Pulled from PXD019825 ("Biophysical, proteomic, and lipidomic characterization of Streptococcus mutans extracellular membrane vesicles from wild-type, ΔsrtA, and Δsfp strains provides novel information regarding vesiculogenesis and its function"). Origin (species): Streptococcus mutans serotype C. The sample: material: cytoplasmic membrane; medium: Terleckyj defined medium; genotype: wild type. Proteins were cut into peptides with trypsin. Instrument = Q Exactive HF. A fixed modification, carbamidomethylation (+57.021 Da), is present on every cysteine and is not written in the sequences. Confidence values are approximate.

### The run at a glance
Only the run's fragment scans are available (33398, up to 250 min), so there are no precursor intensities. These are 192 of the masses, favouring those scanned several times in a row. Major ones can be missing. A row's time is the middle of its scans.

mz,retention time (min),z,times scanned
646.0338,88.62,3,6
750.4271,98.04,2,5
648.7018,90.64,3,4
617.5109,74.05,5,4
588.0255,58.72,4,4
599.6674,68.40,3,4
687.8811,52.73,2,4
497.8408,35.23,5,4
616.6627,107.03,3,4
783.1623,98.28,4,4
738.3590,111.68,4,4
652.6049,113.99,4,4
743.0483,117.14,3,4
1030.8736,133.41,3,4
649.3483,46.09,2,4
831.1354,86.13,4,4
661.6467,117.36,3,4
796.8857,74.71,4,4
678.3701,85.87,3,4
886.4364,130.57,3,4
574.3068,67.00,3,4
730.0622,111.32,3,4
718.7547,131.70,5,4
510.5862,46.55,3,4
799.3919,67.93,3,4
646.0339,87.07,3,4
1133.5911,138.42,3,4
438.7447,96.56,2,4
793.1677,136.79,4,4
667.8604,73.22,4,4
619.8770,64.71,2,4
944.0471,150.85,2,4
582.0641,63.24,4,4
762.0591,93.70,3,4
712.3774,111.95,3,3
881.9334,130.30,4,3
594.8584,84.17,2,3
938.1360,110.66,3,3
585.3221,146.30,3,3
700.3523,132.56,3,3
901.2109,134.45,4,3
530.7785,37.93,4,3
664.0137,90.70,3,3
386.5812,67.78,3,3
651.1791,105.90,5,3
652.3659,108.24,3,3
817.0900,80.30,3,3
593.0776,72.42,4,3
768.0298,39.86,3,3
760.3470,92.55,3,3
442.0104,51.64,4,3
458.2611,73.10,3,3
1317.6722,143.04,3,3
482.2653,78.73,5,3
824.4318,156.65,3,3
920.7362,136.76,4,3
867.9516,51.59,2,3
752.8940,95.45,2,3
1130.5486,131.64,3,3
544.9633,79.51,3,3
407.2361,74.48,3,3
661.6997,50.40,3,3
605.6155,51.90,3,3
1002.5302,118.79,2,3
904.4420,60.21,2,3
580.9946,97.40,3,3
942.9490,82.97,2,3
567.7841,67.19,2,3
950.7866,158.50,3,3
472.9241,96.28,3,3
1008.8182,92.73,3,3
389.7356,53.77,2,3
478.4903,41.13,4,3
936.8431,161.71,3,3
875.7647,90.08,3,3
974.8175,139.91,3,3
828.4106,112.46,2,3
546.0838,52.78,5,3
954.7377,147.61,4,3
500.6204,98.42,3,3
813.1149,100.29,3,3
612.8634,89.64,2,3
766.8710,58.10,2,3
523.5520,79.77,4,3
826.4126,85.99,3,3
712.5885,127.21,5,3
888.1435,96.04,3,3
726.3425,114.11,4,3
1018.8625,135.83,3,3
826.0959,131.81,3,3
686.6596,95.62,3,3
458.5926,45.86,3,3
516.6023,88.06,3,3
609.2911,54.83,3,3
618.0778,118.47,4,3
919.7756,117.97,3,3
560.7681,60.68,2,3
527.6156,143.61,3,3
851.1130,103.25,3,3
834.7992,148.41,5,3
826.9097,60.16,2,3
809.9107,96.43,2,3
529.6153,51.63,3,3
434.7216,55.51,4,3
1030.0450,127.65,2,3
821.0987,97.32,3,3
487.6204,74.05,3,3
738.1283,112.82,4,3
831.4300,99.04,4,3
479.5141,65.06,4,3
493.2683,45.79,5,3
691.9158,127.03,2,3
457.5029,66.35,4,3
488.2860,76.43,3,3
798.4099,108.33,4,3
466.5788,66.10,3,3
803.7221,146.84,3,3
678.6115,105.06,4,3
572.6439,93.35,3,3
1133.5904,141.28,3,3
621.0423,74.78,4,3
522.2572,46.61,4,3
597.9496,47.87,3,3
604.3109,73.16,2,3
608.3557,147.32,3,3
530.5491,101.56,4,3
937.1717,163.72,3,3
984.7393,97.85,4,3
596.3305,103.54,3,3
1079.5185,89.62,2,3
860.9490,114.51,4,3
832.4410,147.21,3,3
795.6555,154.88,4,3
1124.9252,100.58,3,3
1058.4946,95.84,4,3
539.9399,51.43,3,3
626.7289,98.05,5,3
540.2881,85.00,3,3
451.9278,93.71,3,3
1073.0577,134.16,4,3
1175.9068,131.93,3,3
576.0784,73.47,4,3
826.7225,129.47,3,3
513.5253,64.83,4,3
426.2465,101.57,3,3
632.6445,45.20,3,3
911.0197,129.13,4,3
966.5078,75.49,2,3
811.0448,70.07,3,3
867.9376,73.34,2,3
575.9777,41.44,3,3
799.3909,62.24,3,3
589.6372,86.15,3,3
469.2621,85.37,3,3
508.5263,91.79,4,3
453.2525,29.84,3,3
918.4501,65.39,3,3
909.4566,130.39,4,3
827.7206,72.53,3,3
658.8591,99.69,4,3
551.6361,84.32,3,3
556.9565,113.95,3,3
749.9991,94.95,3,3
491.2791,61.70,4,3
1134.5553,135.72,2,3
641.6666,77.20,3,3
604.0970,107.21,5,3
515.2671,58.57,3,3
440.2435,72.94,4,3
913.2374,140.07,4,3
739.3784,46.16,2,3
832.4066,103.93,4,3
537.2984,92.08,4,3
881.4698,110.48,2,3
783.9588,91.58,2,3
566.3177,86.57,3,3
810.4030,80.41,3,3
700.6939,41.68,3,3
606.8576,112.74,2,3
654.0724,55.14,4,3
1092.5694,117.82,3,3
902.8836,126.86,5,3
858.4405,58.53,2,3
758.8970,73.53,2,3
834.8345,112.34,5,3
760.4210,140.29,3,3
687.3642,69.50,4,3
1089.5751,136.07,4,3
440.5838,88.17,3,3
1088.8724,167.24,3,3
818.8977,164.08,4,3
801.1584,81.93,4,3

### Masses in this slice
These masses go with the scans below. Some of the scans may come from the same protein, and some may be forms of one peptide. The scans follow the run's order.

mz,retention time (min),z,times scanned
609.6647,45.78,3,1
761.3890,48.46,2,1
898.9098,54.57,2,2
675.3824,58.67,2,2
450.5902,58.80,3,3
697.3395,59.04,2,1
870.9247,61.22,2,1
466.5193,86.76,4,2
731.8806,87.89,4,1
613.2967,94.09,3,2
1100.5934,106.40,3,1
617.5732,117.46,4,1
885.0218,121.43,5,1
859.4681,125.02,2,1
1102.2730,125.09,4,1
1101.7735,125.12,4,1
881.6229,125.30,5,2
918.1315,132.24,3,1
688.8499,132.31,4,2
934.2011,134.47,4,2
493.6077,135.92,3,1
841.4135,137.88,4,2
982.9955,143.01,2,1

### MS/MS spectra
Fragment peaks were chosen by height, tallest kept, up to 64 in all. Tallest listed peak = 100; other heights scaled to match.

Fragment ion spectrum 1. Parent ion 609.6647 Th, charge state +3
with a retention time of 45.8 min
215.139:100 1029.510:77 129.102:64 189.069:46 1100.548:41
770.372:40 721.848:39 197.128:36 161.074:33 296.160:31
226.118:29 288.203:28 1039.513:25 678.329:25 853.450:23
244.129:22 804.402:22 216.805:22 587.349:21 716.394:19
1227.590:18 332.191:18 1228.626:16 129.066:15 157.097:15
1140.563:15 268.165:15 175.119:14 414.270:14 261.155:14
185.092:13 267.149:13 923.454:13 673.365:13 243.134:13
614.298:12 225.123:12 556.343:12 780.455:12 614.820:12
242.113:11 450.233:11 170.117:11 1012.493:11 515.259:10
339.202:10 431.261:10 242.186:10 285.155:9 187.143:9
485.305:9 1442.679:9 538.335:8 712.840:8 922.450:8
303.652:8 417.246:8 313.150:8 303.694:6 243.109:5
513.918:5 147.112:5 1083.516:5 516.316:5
Candidate sequences:
* EIAATLKAPQMNQVANK (near certain)
From: a variant or close relative of Alanine--tRNA ligase (alaS, Q8CWY0)
Peak identities:
m/z 129.102: y1-H2O
m/z 147.112: y1
m/z 215.139: a2
m/z 225.123: b2-H2O
m/z 243.134: b2
m/z 244.129: y2-NH3
m/z 261.155: y2
m/z 285.155: internal-VAN
m/z 296.160: b3-H2O
m/z 332.191: y3
m/z 414.270: internal-ATLK
m/z 431.261: y4
m/z 515.259: y9(2+)
m/z 614.820: y11(2+)
m/z 673.365: y6
m/z 780.455: b8-H2O
m/z 804.402: y7
m/z 1012.493: y9-NH3
m/z 1029.510: y9
m/z 1083.516: y10-NH3
m/z 1100.548: y10
Looks chimeric with: GMVPSGASTGEHEAVELR, charge 3, m/z 609.63; its peaks: y1 175.119, b2 189.069, y2 288.203, y3 417.246, y4 516.316, y5 587.349, y6 716.394, y7 853.450, y9 1039.513, y10 1140.563, y11 1227.590, y14 1442.679

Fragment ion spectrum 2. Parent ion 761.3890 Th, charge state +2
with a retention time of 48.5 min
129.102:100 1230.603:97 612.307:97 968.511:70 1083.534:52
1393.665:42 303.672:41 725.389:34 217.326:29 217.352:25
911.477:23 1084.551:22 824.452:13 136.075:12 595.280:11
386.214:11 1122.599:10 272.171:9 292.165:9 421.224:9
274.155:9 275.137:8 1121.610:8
Candidate sequences:
* KYFDGSVIPENPR (near certain)
From: Alanine--tRNA ligase (alaS, Q8CWY0)
Peak identities:
m/z 136.075: immonium Y
m/z 272.171: y2
m/z 274.155: b2-H2O
m/z 275.137: b2-NH3
m/z 292.165: b2
m/z 386.214: y3
m/z 421.224: b3-H2O
m/z 595.280: y5-NH3
m/z 612.307: y5
m/z 725.389: y6
m/z 824.452: y7
m/z 911.477: y8
m/z 968.511: y9
m/z 1083.534: y10
m/z 1230.603: y11
m/z 1393.665: y12

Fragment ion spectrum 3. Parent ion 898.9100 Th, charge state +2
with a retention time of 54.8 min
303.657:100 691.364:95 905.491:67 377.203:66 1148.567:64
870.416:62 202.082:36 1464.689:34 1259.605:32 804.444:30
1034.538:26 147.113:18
Candidate sequences:
* GGSMGMQNETLSNITEK (near certain)
From: Alanine--tRNA ligase (alaS, Q8CWY0)
Peak identities:
m/z 147.113: y1
m/z 202.082: b3
m/z 377.203: y3
m/z 691.364: y6
m/z 804.444: y7
m/z 905.491: y8
m/z 1034.538: y9
m/z 1148.567: y10
m/z 1259.605: y11-NH3
m/z 1464.689: y13

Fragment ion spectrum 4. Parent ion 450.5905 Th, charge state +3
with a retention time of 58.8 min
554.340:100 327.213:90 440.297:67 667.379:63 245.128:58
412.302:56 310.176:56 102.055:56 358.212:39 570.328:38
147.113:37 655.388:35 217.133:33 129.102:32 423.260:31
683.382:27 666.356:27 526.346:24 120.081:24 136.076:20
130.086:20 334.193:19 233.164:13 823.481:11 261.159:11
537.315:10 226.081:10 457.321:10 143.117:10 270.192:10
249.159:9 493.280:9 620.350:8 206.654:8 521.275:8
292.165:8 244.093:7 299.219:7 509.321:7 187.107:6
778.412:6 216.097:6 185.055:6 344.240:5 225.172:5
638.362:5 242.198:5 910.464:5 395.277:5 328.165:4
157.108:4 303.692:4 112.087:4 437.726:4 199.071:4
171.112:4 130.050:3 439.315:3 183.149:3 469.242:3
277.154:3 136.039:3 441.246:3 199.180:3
Candidate sequences:
* RLGINEPFLYK (near certain)
From: Alanine--tRNA ligase (alaS, Q8CWY0)
Peak identities:
m/z 102.055: immonium E
m/z 112.087: immonium R-NH3
m/z 120.081: immonium F
m/z 129.102: y1-H2O
m/z 130.086: y1-NH3
m/z 136.076: immonium Y
m/z 143.117: internal-LG-CO
m/z 147.113: y1
m/z 171.112: internal-LG
m/z 216.097: internal-NE-CO
m/z 217.133: internal-PF-CO
m/z 226.081: internal-NE-H2O
m/z 233.164: internal-FL-CO
m/z 242.198: a2
m/z 244.093: internal-NE
m/z 245.128: internal-PF
m/z 261.159: internal-FL
m/z 270.192: b2
m/z 277.154: y4-NH3(2+)
m/z 292.165: y2-H2O
m/z 299.219: a3
m/z 310.176: y2
m/z 327.213: b3
m/z 334.193: y5(2+)
m/z 358.212: internal-PFL
m/z 412.302: a4
m/z 423.260: y3
m/z 440.297: b4
m/z 521.275: internal-PFLY
m/z 526.346: a5
m/z 537.315: b5-NH3
m/z 554.340: b5
m/z 570.328: y4
m/z 655.388: a6
m/z 666.356: b6-NH3
m/z 667.379: y5
m/z 683.382: b6
m/z 778.412: y6-H2O
m/z 910.464: y7

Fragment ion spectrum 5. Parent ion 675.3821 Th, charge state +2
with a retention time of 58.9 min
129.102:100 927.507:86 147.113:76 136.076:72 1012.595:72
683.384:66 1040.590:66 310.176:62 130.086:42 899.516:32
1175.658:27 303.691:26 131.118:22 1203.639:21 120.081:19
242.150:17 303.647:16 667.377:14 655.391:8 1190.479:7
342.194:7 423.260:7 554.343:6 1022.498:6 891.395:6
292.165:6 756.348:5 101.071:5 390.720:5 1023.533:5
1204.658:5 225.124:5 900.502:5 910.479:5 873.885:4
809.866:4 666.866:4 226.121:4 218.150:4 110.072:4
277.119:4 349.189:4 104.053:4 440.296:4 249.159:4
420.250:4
Same neutral mass as scan 4, in a different charge state and at about the same time. The peaks in common include scan 4's b4, b5, b6, y1, y2, y3, y5 and y7.
Candidate sequences:
* RLGINEPFLYK (near certain)
From: Alanine--tRNA ligase (alaS, Q8CWY0)
Peak identities:
m/z 120.081: immonium F
m/z 129.102: y1-H2O
m/z 130.086: y1-NH3
m/z 136.076: immonium Y
m/z 147.113: y1
m/z 292.165: y2-H2O
m/z 310.176: y2
m/z 342.194: b6(2+)
m/z 390.720: b7(2+)
m/z 423.260: y3
m/z 440.296: b4
m/z 554.343: b5
m/z 655.391: a6
m/z 666.866: parent-NH3(2+)
m/z 667.377: y5
m/z 683.384: b6
m/z 899.516: a8
m/z 910.479: y7
m/z 927.507: b8
m/z 1012.595: a9
m/z 1023.533: y8
m/z 1040.590: b9
m/z 1175.658: y10-H2O
m/z 1203.639: b10

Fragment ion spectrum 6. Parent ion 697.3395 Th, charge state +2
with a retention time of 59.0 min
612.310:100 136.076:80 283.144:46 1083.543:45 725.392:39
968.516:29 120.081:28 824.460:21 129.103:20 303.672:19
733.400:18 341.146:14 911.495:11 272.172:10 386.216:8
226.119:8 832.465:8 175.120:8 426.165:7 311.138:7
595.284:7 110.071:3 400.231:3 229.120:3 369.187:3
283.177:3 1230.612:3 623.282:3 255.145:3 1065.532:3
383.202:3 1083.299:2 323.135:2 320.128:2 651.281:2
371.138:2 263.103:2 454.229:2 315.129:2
Compared with scan 2, the neutral mass is about 128.10 Da lighter. Shared peaks include scan 2's y3, y5, y6, y7, y8, y9, y10 and y11.
Candidate sequences:
* YFDGSVIPENPR (near certain)
From: Alanine--tRNA ligase (alaS, Q8CWY0)
Peak identities:
m/z 120.081: immonium F
m/z 136.076: immonium Y
m/z 175.120: y1
m/z 255.145: y2-NH3
m/z 263.103: internal-FD
m/z 272.172: y2
m/z 283.144: a2
m/z 311.138: b2
m/z 323.135: internal-PEN-H2O
m/z 341.146: internal-PEN
m/z 369.187: y3-NH3
m/z 386.216: y3
m/z 426.165: b3
m/z 454.229: internal-IPEN
m/z 595.284: y5-NH3
m/z 612.310: y5
m/z 651.281: b6-H2O
m/z 725.392: y6
m/z 824.460: y7
m/z 911.495: y8
m/z 968.516: y9
m/z 1065.532: y10-H2O
m/z 1083.543: y10
m/z 1230.612: y11

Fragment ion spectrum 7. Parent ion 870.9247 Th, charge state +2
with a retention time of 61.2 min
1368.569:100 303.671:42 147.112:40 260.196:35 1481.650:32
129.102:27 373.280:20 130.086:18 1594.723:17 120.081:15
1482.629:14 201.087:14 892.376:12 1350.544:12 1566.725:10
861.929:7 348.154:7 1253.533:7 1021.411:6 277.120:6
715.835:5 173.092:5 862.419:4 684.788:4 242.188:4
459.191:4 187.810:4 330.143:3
Candidate sequences:
* EAFEAYRQEEDILK (very likely)
From: Alanine--tRNA ligase (alaS, Q8CWY0)
Peak identities:
m/z 120.081: immonium F
m/z 129.102: y1-H2O
m/z 130.086: y1-NH3
m/z 147.112: y1
m/z 173.092: a2
m/z 201.087: b2
m/z 242.188: y2-H2O
m/z 260.196: y2
m/z 277.120: internal-FE
m/z 330.143: b3-H2O
m/z 348.154: b3
m/z 373.280: y3
m/z 459.191: b4-H2O
m/z 684.788: b11(2+)
m/z 862.419: parent-NH3(2+)
m/z 1253.533: b10
m/z 1350.544: b11-H2O
m/z 1368.569: b11
m/z 1481.650: b12
m/z 1594.723: b13

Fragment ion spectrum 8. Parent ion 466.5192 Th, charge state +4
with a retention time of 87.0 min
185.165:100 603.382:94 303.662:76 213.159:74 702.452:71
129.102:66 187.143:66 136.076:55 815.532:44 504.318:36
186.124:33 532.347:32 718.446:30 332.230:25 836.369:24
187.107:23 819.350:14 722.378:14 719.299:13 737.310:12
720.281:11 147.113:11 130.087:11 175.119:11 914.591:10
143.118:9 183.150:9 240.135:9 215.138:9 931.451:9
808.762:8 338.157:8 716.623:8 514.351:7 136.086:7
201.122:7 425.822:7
Candidate sequences:
* QKDYSDVLVLVASIGKK (near certain)
From: Alanine--tRNA ligase (alaS, Q8CWY0)
Peak identities:
m/z 129.102: y1-H2O
m/z 130.087: y1-NH3
m/z 136.076: immonium Y
m/z 147.113: y1
m/z 185.165: internal-VL-CO
m/z 186.124: internal-GK
m/z 201.122: internal-SI
m/z 213.159: internal-VL
m/z 240.135: b2-NH3
m/z 332.230: y3
m/z 514.351: y10(2+)
m/z 532.347: y5
m/z 603.382: y6
m/z 702.452: y7
m/z 719.299: b6-H2O
m/z 720.281: b6-NH3
m/z 737.310: b6
m/z 815.532: y8
m/z 819.350: b7-NH3
m/z 836.369: b7
m/z 931.451: b8-H2O

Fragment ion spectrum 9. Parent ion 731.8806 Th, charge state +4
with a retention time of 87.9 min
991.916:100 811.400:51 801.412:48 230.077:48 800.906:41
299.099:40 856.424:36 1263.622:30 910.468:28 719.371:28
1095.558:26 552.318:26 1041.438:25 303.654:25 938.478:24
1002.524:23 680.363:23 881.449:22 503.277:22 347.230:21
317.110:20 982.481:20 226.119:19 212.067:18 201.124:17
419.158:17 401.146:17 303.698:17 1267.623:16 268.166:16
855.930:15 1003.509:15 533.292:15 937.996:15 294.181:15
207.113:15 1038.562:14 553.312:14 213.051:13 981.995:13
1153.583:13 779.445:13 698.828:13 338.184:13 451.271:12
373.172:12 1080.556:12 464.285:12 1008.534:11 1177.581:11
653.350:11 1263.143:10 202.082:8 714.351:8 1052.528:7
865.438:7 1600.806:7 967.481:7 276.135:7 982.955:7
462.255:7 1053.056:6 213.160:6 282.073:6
Candidate sequences:
* VVSIGDYSVELCGGTHLKNTSEIGIFK isolated at M+1 (very likely)
From: Alanine--tRNA ligase (alaS, Q8CWY0)
Peak identities:
m/z 268.166: b3-H2O
m/z 294.181: y2
m/z 464.285: y4
m/z 881.449: y16(2+)
m/z 937.996: y17(2+)
m/z 1002.524: y18(2+)
m/z 1008.534: y9
m/z 1095.558: y20(2+)
m/z 1263.143: y23(2+)

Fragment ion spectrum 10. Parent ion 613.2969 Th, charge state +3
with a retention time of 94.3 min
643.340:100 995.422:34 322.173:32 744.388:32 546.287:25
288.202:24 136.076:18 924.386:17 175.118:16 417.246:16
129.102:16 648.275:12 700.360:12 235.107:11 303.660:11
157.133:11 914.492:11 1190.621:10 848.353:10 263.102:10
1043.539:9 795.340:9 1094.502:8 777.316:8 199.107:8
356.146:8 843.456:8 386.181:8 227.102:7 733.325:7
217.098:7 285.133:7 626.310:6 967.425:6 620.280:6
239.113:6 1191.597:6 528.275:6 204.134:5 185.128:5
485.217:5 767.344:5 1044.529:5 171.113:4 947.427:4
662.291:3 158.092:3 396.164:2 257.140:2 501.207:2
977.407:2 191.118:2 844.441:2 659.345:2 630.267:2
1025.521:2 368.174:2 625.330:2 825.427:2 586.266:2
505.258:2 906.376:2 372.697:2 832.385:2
Candidate sequences:
* FDFTHFEAVTPEELR (near certain)
From: Alanine--tRNA ligase (alaS, Q8CWY0)
Peak identities:
m/z 158.092: y1-NH3
m/z 171.113: internal-AV
m/z 175.118: y1
m/z 199.107: internal-TP
m/z 227.102: internal-PE
m/z 235.107: a2
m/z 239.113: internal-TH
m/z 257.140: internal-HF-CO
m/z 263.102: b2
m/z 285.133: internal-HF
m/z 288.202: y2
m/z 322.173: y5(2+)
m/z 356.146: internal-PEE
m/z 368.174: internal-FTH-H2O
m/z 372.697: y6(2+)
m/z 386.181: internal-FTH
m/z 417.246: y3
m/z 485.217: internal-HFEA
m/z 501.207: internal-DFTH
m/z 528.275: y4-H2O
m/z 546.287: y4
m/z 620.280: a5
m/z 625.330: y5-H2O
m/z 626.310: y5-NH3
m/z 630.267: b5-H2O
m/z 643.340: y5
m/z 648.275: b5
m/z 744.388: y6
m/z 795.340: b6
m/z 832.385: b14(2+)
m/z 843.456: y7
m/z 906.376: b7-H2O
m/z 914.492: y8
m/z 924.386: b7
m/z 967.425: a8
m/z 977.407: b8-H2O
m/z 995.422: b8
m/z 1025.521: y9-H2O
m/z 1043.539: y9
m/z 1094.502: b9

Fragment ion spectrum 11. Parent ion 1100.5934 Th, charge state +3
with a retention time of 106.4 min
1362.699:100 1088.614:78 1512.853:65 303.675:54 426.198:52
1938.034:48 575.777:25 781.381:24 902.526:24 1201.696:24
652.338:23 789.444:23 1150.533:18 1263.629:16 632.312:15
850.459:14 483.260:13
Candidate sequences:
* SKDHAIEPSANLVPVNDPTLLWINSGVATLK (very likely)
From: Alanine--tRNA ligase (alaS, Q8CWY0)
Peak identities:
m/z 426.198: internal-PVND
m/z 575.777: b11(2+)
m/z 632.312: b12(2+)
m/z 652.338: b6
m/z 781.381: b7
m/z 789.444: y8
m/z 902.526: y9
m/z 1088.614: y10
m/z 1150.533: b11
m/z 1201.696: y11
m/z 1263.629: b12
m/z 1362.699: b13
m/z 1512.853: y14
m/z 1938.034: y18

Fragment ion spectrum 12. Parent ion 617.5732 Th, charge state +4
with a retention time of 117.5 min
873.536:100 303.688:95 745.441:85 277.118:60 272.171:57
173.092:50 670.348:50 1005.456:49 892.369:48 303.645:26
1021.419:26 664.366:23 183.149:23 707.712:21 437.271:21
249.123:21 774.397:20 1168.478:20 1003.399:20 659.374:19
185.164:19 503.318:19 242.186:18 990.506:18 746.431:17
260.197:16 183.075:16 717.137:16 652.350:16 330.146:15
Candidate sequences:
* EAFEAYRQEEDILKEIAATLK (very likely)
From: a variant or close relative of Alanine--tRNA ligase (alaS, Q8CWY0)
Peak identities:
m/z 173.092: a2
m/z 183.075: b2-H2O
m/z 242.186: y2-H2O
m/z 260.197: y2
m/z 330.146: b3-H2O
m/z 437.271: y8(2+)
m/z 503.318: y5
m/z 664.366: y17(3+)
m/z 745.441: y7
m/z 774.397: b20(3+)
m/z 873.536: y8

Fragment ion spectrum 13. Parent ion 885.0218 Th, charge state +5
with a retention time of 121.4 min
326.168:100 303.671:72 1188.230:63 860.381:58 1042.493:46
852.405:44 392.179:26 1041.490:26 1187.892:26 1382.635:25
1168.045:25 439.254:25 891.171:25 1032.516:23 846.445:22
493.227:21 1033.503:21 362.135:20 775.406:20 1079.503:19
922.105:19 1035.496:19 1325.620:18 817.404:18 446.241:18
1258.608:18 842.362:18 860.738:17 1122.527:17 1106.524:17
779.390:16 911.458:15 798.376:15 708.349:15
Candidate sequences:
* LYDTYGFPVELTEELAEDAGFKIDHQGFQAAM[Oxidation]KEQQER isolated at M+1 (very likely)
From: Alanine--tRNA ligase (alaS, Q8CWY0)
Peak identities:
m/z 326.168: internal-PVE
m/z 392.179: b3
m/z 439.254: internal-PVEL
m/z 493.227: b4
m/z 817.404: y6
m/z 842.362: b7-H2O
m/z 852.405: y14(2+)
m/z 860.381: b7
m/z 1035.496: y8
m/z 1041.490: y27(3+)
m/z 1106.524: y9
m/z 1168.045: y20(2+)
m/z 1325.620: y23(2+)

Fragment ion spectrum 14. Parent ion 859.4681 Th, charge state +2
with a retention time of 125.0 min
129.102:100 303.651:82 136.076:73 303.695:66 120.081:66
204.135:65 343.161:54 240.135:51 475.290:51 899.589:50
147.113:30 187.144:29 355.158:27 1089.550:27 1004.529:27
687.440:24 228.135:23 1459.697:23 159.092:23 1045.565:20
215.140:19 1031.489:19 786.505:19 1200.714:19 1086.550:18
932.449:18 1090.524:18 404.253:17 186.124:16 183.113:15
Candidate sequences:
* [Gln->pyro-Glu]-QKDYSDVLVLVASIGK (near certain)
From: Alanine--tRNA ligase (alaS, Q8CWY0)
Peak identities:
m/z 129.102: y1-H2O
m/z 136.076: immonium Y
m/z 147.113: y1
m/z 186.124: y2-H2O
m/z 204.135: y2
m/z 240.135: b2
m/z 355.158: b3
m/z 404.253: y4
m/z 475.290: y5
m/z 687.440: y7
m/z 786.505: y8
m/z 899.589: y9
m/z 932.449: b8
m/z 1031.489: b9
m/z 1200.714: y12

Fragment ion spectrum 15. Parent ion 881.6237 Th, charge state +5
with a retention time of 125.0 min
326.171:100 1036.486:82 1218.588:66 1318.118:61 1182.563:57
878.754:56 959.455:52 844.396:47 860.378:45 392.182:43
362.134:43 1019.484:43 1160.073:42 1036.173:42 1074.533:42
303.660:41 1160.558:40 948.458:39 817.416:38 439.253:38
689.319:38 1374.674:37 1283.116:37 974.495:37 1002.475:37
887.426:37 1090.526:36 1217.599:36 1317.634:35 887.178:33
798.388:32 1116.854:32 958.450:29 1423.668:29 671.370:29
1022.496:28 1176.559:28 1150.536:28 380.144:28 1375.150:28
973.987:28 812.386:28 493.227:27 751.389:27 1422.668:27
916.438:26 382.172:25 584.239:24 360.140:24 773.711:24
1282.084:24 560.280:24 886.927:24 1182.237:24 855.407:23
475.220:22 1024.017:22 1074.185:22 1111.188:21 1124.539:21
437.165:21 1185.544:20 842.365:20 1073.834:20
Candidate sequences:
* LYDTYGFPVELTEELAEDAGFKIDHQGFQAAMKEQQER (near certain)
From: Alanine--tRNA ligase (alaS, Q8CWY0)
Peak identities:
m/z 326.171: internal-PVE
m/z 360.140: internal-TEE
m/z 362.134: internal-YDT-H2O
m/z 380.144: internal-YDT
m/z 392.182: b3
m/z 437.165: internal-DTYG
m/z 439.253: internal-PVEL
m/z 475.220: b4-H2O
m/z 493.227: b4
m/z 560.280: y4
m/z 689.319: y5
m/z 773.711: y20(3+)
m/z 817.416: y6
m/z 842.365: b7-H2O
m/z 844.396: y14(2+)
m/z 860.378: b7
m/z 878.754: y23(3+)
m/z 916.438: y24(3+)
m/z 948.458: y7
m/z 958.450: y16(2+)
m/z 959.455: y25(3+)
m/z 1002.475: y26(3+)
m/z 1019.484: y8
m/z 1022.496: y17(2+)
m/z 1036.173: y27(3+)
m/z 1073.834: y28(3+)
m/z 1090.526: y9
m/z 1116.854: y29(3+)
m/z 1124.539: y19(2+)
m/z 1160.073: y20(2+)
m/z 1182.237: y31(3+)
m/z 1182.563: y31(3+) iso1
m/z 1185.544: b10
m/z 1217.599: y21(2+)
m/z 1218.588: y10
m/z 1282.084: y22(2+)
m/z 1317.634: y23(2+)
m/z 1422.668: y12
m/z 1423.668: y12 iso1

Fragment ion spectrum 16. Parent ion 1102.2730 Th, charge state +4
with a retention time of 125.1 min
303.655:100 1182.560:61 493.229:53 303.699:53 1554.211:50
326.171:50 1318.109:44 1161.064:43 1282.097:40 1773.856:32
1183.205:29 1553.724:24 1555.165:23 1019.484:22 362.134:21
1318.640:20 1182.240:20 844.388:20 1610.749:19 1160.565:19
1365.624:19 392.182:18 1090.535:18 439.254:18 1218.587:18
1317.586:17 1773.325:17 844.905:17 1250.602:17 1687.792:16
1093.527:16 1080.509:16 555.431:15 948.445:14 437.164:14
Candidate sequences:
* LYDTYGFPVELTEELAEDAGFKIDHQGFQAAMKEQQER isolated at M+2 (toss-up)
* LYDTYGFPVELTEELAEDAGFKIDHQ[Deamidated]GFQAAMKEQQER isolated at M+1 (long shot)
From: Alanine--tRNA ligase (alaS, Q8CWY0)
Peak identities, assuming the first:
m/z 326.171: internal-PVE
m/z 392.182: b3
m/z 437.164: internal-DTYG
m/z 439.254: internal-PVEL
m/z 493.229: b4
m/z 844.388: y14(2+)
m/z 948.445: y7
m/z 1019.484: y8
m/z 1090.535: y9
m/z 1182.240: y31(3+)
m/z 1218.587: y10
m/z 1282.097: y22(2+)
m/z 1365.624: y24-NH3(2+)
m/z 1553.724: y27(2+)
m/z 1687.792: y14

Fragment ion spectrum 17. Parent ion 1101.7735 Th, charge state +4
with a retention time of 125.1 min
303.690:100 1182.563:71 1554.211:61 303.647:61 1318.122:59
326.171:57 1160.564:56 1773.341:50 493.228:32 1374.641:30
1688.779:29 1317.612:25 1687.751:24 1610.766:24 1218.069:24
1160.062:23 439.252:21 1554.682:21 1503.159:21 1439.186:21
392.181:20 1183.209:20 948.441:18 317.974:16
The same neutral mass as scan 15, at another charge and at about the same time. Shared peaks include that scan's b3, b4, y7, y20(2+) and y23(2+).
Candidate sequences:
* LYDTYGFPVELTEELAEDAGFKIDHQGFQAAMKEQQER (toss-up)
From: Alanine--tRNA ligase (alaS, Q8CWY0), if the peptide is right
Peak identities:
m/z 392.181: b3
m/z 493.228: b4
m/z 948.441: y7
m/z 1160.062: y20(2+)
m/z 1160.564: y20(2+) iso1
m/z 1317.612: y23(2+)
m/z 1318.122: y23(2+) iso1

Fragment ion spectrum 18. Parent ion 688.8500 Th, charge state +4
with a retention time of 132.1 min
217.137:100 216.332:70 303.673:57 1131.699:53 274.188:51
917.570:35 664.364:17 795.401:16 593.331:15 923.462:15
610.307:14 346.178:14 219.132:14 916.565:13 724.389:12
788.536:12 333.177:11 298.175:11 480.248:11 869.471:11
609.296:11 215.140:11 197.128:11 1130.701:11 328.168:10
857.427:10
Candidate sequences:
* AIPVTTIETDLDTAKEMGAMALFGEK (toss-up)
From: Alanine--tRNA ligase (alaS, Q8CWY0), if the peptide is right
Peak identities:
m/z 333.177: y3
m/z 480.248: y4
m/z 593.331: y5
m/z 664.364: y6
m/z 795.401: y7
m/z 923.462: y9

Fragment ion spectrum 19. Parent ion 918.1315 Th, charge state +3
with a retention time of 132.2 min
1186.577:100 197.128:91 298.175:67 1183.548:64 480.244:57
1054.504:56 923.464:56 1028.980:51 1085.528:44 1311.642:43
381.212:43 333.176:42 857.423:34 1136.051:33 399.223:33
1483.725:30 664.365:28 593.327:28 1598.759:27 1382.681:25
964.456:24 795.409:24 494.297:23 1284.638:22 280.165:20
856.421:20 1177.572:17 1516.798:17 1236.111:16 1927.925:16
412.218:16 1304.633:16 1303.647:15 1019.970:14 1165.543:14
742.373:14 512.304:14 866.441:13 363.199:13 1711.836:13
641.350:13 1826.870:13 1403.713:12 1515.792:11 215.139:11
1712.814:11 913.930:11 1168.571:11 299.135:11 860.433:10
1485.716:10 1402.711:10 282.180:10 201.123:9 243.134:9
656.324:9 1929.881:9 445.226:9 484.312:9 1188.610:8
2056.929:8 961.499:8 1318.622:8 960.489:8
Candidate sequences:
* AIPVTTIETDLDTAKEMGAMALFGEK (near certain)
From: Alanine--tRNA ligase (alaS, Q8CWY0)
Peak identities:
m/z 197.128: internal-PV
m/z 201.123: internal-VT
m/z 215.139: internal-TI
m/z 243.134: internal-IE
m/z 280.165: internal-PVT-H2O
m/z 282.180: b3
m/z 298.175: internal-PVT
m/z 333.176: y3
m/z 399.223: internal-PVTT
m/z 445.226: internal-TTIE
m/z 480.244: y4
m/z 512.304: internal-PVTTI
m/z 593.327: y5
m/z 641.350: internal-PVTTIE
m/z 656.324: y12(2+)
m/z 664.365: y6
m/z 742.373: y14(2+)
m/z 795.409: y7
m/z 856.421: y16(2+)
m/z 866.441: y8
m/z 913.930: y17(2+)
m/z 923.464: y9
m/z 964.456: y18(2+)
m/z 1019.970: y19-H2O(2+)
m/z 1028.980: y19(2+)
m/z 1054.504: y10
m/z 1085.528: y20(2+)
m/z 1136.051: y21(2+)
m/z 1165.543: y11-H2O
m/z 1177.572: y22-H2O(2+)
m/z 1183.548: y11
m/z 1186.577: y22(2+)
m/z 1236.111: y23(2+)
m/z 1284.638: y24(2+)
m/z 1303.647: b25(2+)
m/z 1311.642: y12
m/z 1382.681: y13
m/z 1483.725: y14
m/z 1598.759: y15
m/z 1711.836: y16
m/z 1826.870: y17
m/z 1927.925: y18
m/z 2056.929: y19

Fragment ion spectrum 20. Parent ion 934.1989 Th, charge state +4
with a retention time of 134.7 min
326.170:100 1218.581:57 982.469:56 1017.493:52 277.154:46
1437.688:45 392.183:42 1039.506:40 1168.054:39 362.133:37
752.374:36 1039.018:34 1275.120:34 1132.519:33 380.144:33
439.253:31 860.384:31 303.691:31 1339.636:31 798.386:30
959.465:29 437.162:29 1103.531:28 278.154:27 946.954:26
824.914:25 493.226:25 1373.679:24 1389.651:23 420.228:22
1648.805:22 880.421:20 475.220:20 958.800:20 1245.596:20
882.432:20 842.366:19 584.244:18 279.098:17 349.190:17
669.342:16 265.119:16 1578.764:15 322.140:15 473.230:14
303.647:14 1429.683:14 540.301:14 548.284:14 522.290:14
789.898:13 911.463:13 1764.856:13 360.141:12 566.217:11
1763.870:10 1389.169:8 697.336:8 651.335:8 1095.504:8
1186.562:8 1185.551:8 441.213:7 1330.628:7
Relative to scan 15, this peptide measures about 670.32 Da lighter. The peaks in common include that scan's b3, b4, b7 and b10. Moved by the same mass, divided by the ion's charge: scan 15's y10 to 548.284 (y5 here), y20(2+) to 824.914 (y15(2+) here), y21(2+) to 882.432 (y16(2+) here), y23(2+) to 982.469 (y18(2+) here), y31(3+) to 958.800 (y26(3+) here).
Candidate sequences:
* LYDTYGFPVELTEELAEDAGFKIDHQGFQAAMK (near certain)
From: Alanine--tRNA ligase (alaS, Q8CWY0)
Peak identities:
m/z 265.119: internal-TY
m/z 277.154: b2
m/z 278.154: y2
m/z 279.098: internal-YD
m/z 322.140: internal-TYG
m/z 326.170: internal-PVE
m/z 349.190: y3
m/z 360.141: internal-TEE
m/z 362.133: internal-YDT-H2O
m/z 380.144: internal-YDT
m/z 392.183: b3
m/z 420.228: y4
m/z 439.253: internal-PVEL
m/z 475.220: b4-H2O
m/z 493.226: b4
m/z 540.301: internal-PVELT
m/z 548.284: y5
m/z 669.342: internal-PVELTE
m/z 752.374: y7
m/z 824.914: y15(2+)
m/z 842.366: b7-H2O
m/z 860.384: b7
m/z 880.421: y8
m/z 882.432: y16(2+)
m/z 946.954: y17(2+)
m/z 958.800: y26(3+)
m/z 982.469: y18(2+)
m/z 1017.493: y9
m/z 1039.018: y19(2+)
m/z 1103.531: y20(2+)
m/z 1132.519: y10
m/z 1168.054: y21(2+)
m/z 1185.551: b10
m/z 1186.562: b10 iso1
m/z 1218.581: y22(2+)
m/z 1245.596: y11
m/z 1275.120: y23(2+)
m/z 1330.628: y24-H2O(2+)
m/z 1339.636: y24(2+)
m/z 1373.679: y12
m/z 1389.169: y25(2+)
m/z 1437.688: y26(2+)
m/z 1648.805: y15
m/z 1763.870: y16

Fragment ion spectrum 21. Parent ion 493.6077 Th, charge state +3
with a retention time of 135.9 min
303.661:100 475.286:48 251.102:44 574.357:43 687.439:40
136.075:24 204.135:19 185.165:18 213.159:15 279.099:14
Relative to scan 14, this peptide measures about 239.12 Da lighter. The peaks in common include scan 14's y2, y5 and y7.
Candidate sequences:
* DYSDVLVLVASIGK (very likely)
From: Alanine--tRNA ligase (alaS, Q8CWY0)
Peak identities:
m/z 136.075: immonium Y
m/z 185.165: internal-VL-CO
m/z 204.135: y2
m/z 213.159: internal-VL
m/z 251.102: a2
m/z 279.099: b2
m/z 475.286: y5
m/z 574.357: y6
m/z 687.439: y7

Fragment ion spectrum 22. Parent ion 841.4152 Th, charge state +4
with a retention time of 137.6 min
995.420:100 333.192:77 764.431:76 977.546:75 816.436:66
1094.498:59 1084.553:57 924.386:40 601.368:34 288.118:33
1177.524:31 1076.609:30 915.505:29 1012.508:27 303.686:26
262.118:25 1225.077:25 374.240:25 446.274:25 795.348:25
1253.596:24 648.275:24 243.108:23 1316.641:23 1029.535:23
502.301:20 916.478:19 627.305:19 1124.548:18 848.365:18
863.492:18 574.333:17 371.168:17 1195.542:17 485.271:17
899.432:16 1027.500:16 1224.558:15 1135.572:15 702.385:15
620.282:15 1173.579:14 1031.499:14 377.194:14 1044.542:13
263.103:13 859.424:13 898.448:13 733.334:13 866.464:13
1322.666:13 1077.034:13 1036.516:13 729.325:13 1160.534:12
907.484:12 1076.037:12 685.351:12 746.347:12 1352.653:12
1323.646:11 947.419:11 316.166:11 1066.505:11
Compared with scan 10, the neutral mass is about 1524.76 Da heavier. The peaks in common include scan 10's b2, b5, b6, b7, b8 and b9. Shifted by that mass, divided by the ion's charge: that scan's y5(2+) to 1084.553 (y17(2+) here).
Candidate sequences:
* FDFTHFEAVTPEELRQIEEEVNQQIWK (near certain)
From: Alanine--tRNA ligase (alaS, Q8CWY0)
Peak identities:
m/z 243.108: internal-NQ
m/z 263.103: b2
m/z 316.166: y2-NH3
m/z 333.192: y2
m/z 371.168: internal-NQQ
m/z 446.274: y3
m/z 574.333: y4
m/z 620.282: a5
m/z 648.275: b5
m/z 702.385: y5
m/z 795.348: b6
m/z 816.436: y6
m/z 915.505: y7
m/z 924.386: b7
m/z 995.420: b8
m/z 1027.500: y16-NH3(2+)
m/z 1044.542: y8
m/z 1076.037: y17-NH3(2+)
m/z 1084.553: y17(2+)
m/z 1094.498: b9
m/z 1173.579: y9
m/z 1177.524: b10-H2O
m/z 1195.542: b10
m/z 1224.558: b20(2+)
Looks chimeric with: FNLENQLGITADMVNVYVQNIK, charge 3, m/z 841.77; its peaks: b2 262.118, y3 374.240, y4 502.301, y5 601.368, b6 746.347, y6 764.431, b7 859.424, y7 863.492, y8 977.546, b9 1029.535, y9 1076.609, b12 1316.641, y11 1322.666

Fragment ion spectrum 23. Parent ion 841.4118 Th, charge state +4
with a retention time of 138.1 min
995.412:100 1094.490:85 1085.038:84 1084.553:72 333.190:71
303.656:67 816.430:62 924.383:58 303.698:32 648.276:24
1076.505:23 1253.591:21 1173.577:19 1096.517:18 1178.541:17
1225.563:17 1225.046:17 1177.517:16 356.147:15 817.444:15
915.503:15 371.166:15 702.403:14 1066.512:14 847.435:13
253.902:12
Same precursor as scan 22. Recurring here: scan 22's b7, b8, b9, y2, y6, y7, y9 and y17(2+).
Candidate sequences:
* FDFTHFEAVTPEELRQIEEEVNQQIWK (very likely)
From: Alanine--tRNA ligase (alaS, Q8CWY0)
Peak identities:
m/z 333.190: y2
m/z 371.166: internal-NQQ
m/z 648.276: b5
m/z 702.403: y5
m/z 816.430: y6
m/z 915.503: y7
m/z 924.383: b7
m/z 995.412: b8
m/z 1084.553: y17(2+)
m/z 1094.490: b9
m/z 1173.577: y9
m/z 1177.517: b10-H2O

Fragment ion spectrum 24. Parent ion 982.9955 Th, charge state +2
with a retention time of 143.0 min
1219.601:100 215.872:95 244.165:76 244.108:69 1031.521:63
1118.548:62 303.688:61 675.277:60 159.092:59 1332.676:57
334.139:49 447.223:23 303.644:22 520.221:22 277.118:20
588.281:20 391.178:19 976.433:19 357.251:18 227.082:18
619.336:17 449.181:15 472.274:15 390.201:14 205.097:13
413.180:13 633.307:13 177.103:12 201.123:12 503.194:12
Candidate sequences:
* WGFELLTSPEWFDLPK (near certain)
From: Alanine--tRNA ligase (alaS, Q8CWY0)
Peak identities:
m/z 159.092: immonium W
m/z 177.103: internal-GF-CO
m/z 205.097: internal-GF
m/z 244.108: b2
m/z 244.165: y2
m/z 277.118: internal-FE
m/z 334.139: internal-GFE
m/z 357.251: y3
m/z 390.201: internal-FEL
m/z 391.178: b3
m/z 413.180: internal-PEW
m/z 447.223: internal-GFEL
m/z 449.181: internal-WFD
m/z 472.274: y4
m/z 520.221: b4
m/z 619.336: y5
m/z 633.307: b5
m/z 675.277: internal-PEWFD
m/z 1031.521: b9
m/z 1118.548: y9
m/z 1219.601: y10
m/z 1332.676: y11

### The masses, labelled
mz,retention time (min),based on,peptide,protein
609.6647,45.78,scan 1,EIAATLKAPQMNQVANK,a variant or close relative of alaS
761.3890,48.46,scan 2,KYFDGSVIPENPR,alaS
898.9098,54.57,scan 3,GGSMGMQNETLSNITEK,alaS
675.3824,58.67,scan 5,RLGINEPFLYK,alaS
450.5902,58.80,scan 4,RLGINEPFLYK,alaS
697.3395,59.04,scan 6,YFDGSVIPENPR,alaS
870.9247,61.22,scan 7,EAFEAYRQEEDILK,alaS
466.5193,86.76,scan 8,QKDYSDVLVLVASIGKK,alaS
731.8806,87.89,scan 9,VVSIGDYSVELCGGTHLKNTSEIGIFK isolated at M+1,alaS
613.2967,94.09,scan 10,FDFTHFEAVTPEELR,alaS
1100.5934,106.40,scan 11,SKDHAIEPSANLVPVNDPTLLWINSGVATLK,alaS
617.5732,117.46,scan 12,EAFEAYRQEEDILKEIAATLK,a variant or close relative of alaS
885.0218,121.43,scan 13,LYDTYGFPVELTEELAEDAGFKIDHQGFQAAM[Oxidation]KEQQER isolated at M+1,alaS
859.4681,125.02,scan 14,[Gln->pyro-Glu]-QKDYSDVLVLVASIGK,alaS
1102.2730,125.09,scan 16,LYDTYGFPVELTEELAEDAGFKIDHQGFQAAMKEQQER isolated at M+2 (uncertain),alaS
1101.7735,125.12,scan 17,LYDTYGFPVELTEELAEDAGFKIDHQGFQAAMKEQQER (uncertain),"alaS, if the peptide is right"
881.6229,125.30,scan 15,LYDTYGFPVELTEELAEDAGFKIDHQGFQAAMKEQQER,alaS
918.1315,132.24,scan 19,AIPVTTIETDLDTAKEMGAMALFGEK,alaS
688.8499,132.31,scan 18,AIPVTTIETDLDTAKEMGAMALFGEK (uncertain),"alaS, if the peptide is right"
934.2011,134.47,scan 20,LYDTYGFPVELTEELAEDAGFKIDHQGFQAAMK,alaS
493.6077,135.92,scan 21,DYSDVLVLVASIGK,alaS
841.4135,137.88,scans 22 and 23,FDFTHFEAVTPEELRQIEEEVNQQIWK,alaS
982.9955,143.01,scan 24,WGFELLTSPEWFDLPK,alaS

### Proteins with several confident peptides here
- Scans 1, 2, 3, 4, 5, 6, 7, 8, 9, 10, 11, 12, 13, 14, 15, 16, 19, 20, 21, 22, 23 and 24: 18 peptides of Alanine--tRNA ligase (alaS, Q8CWY0) or of its close relatives. Scans 17 and 18 may belong here too.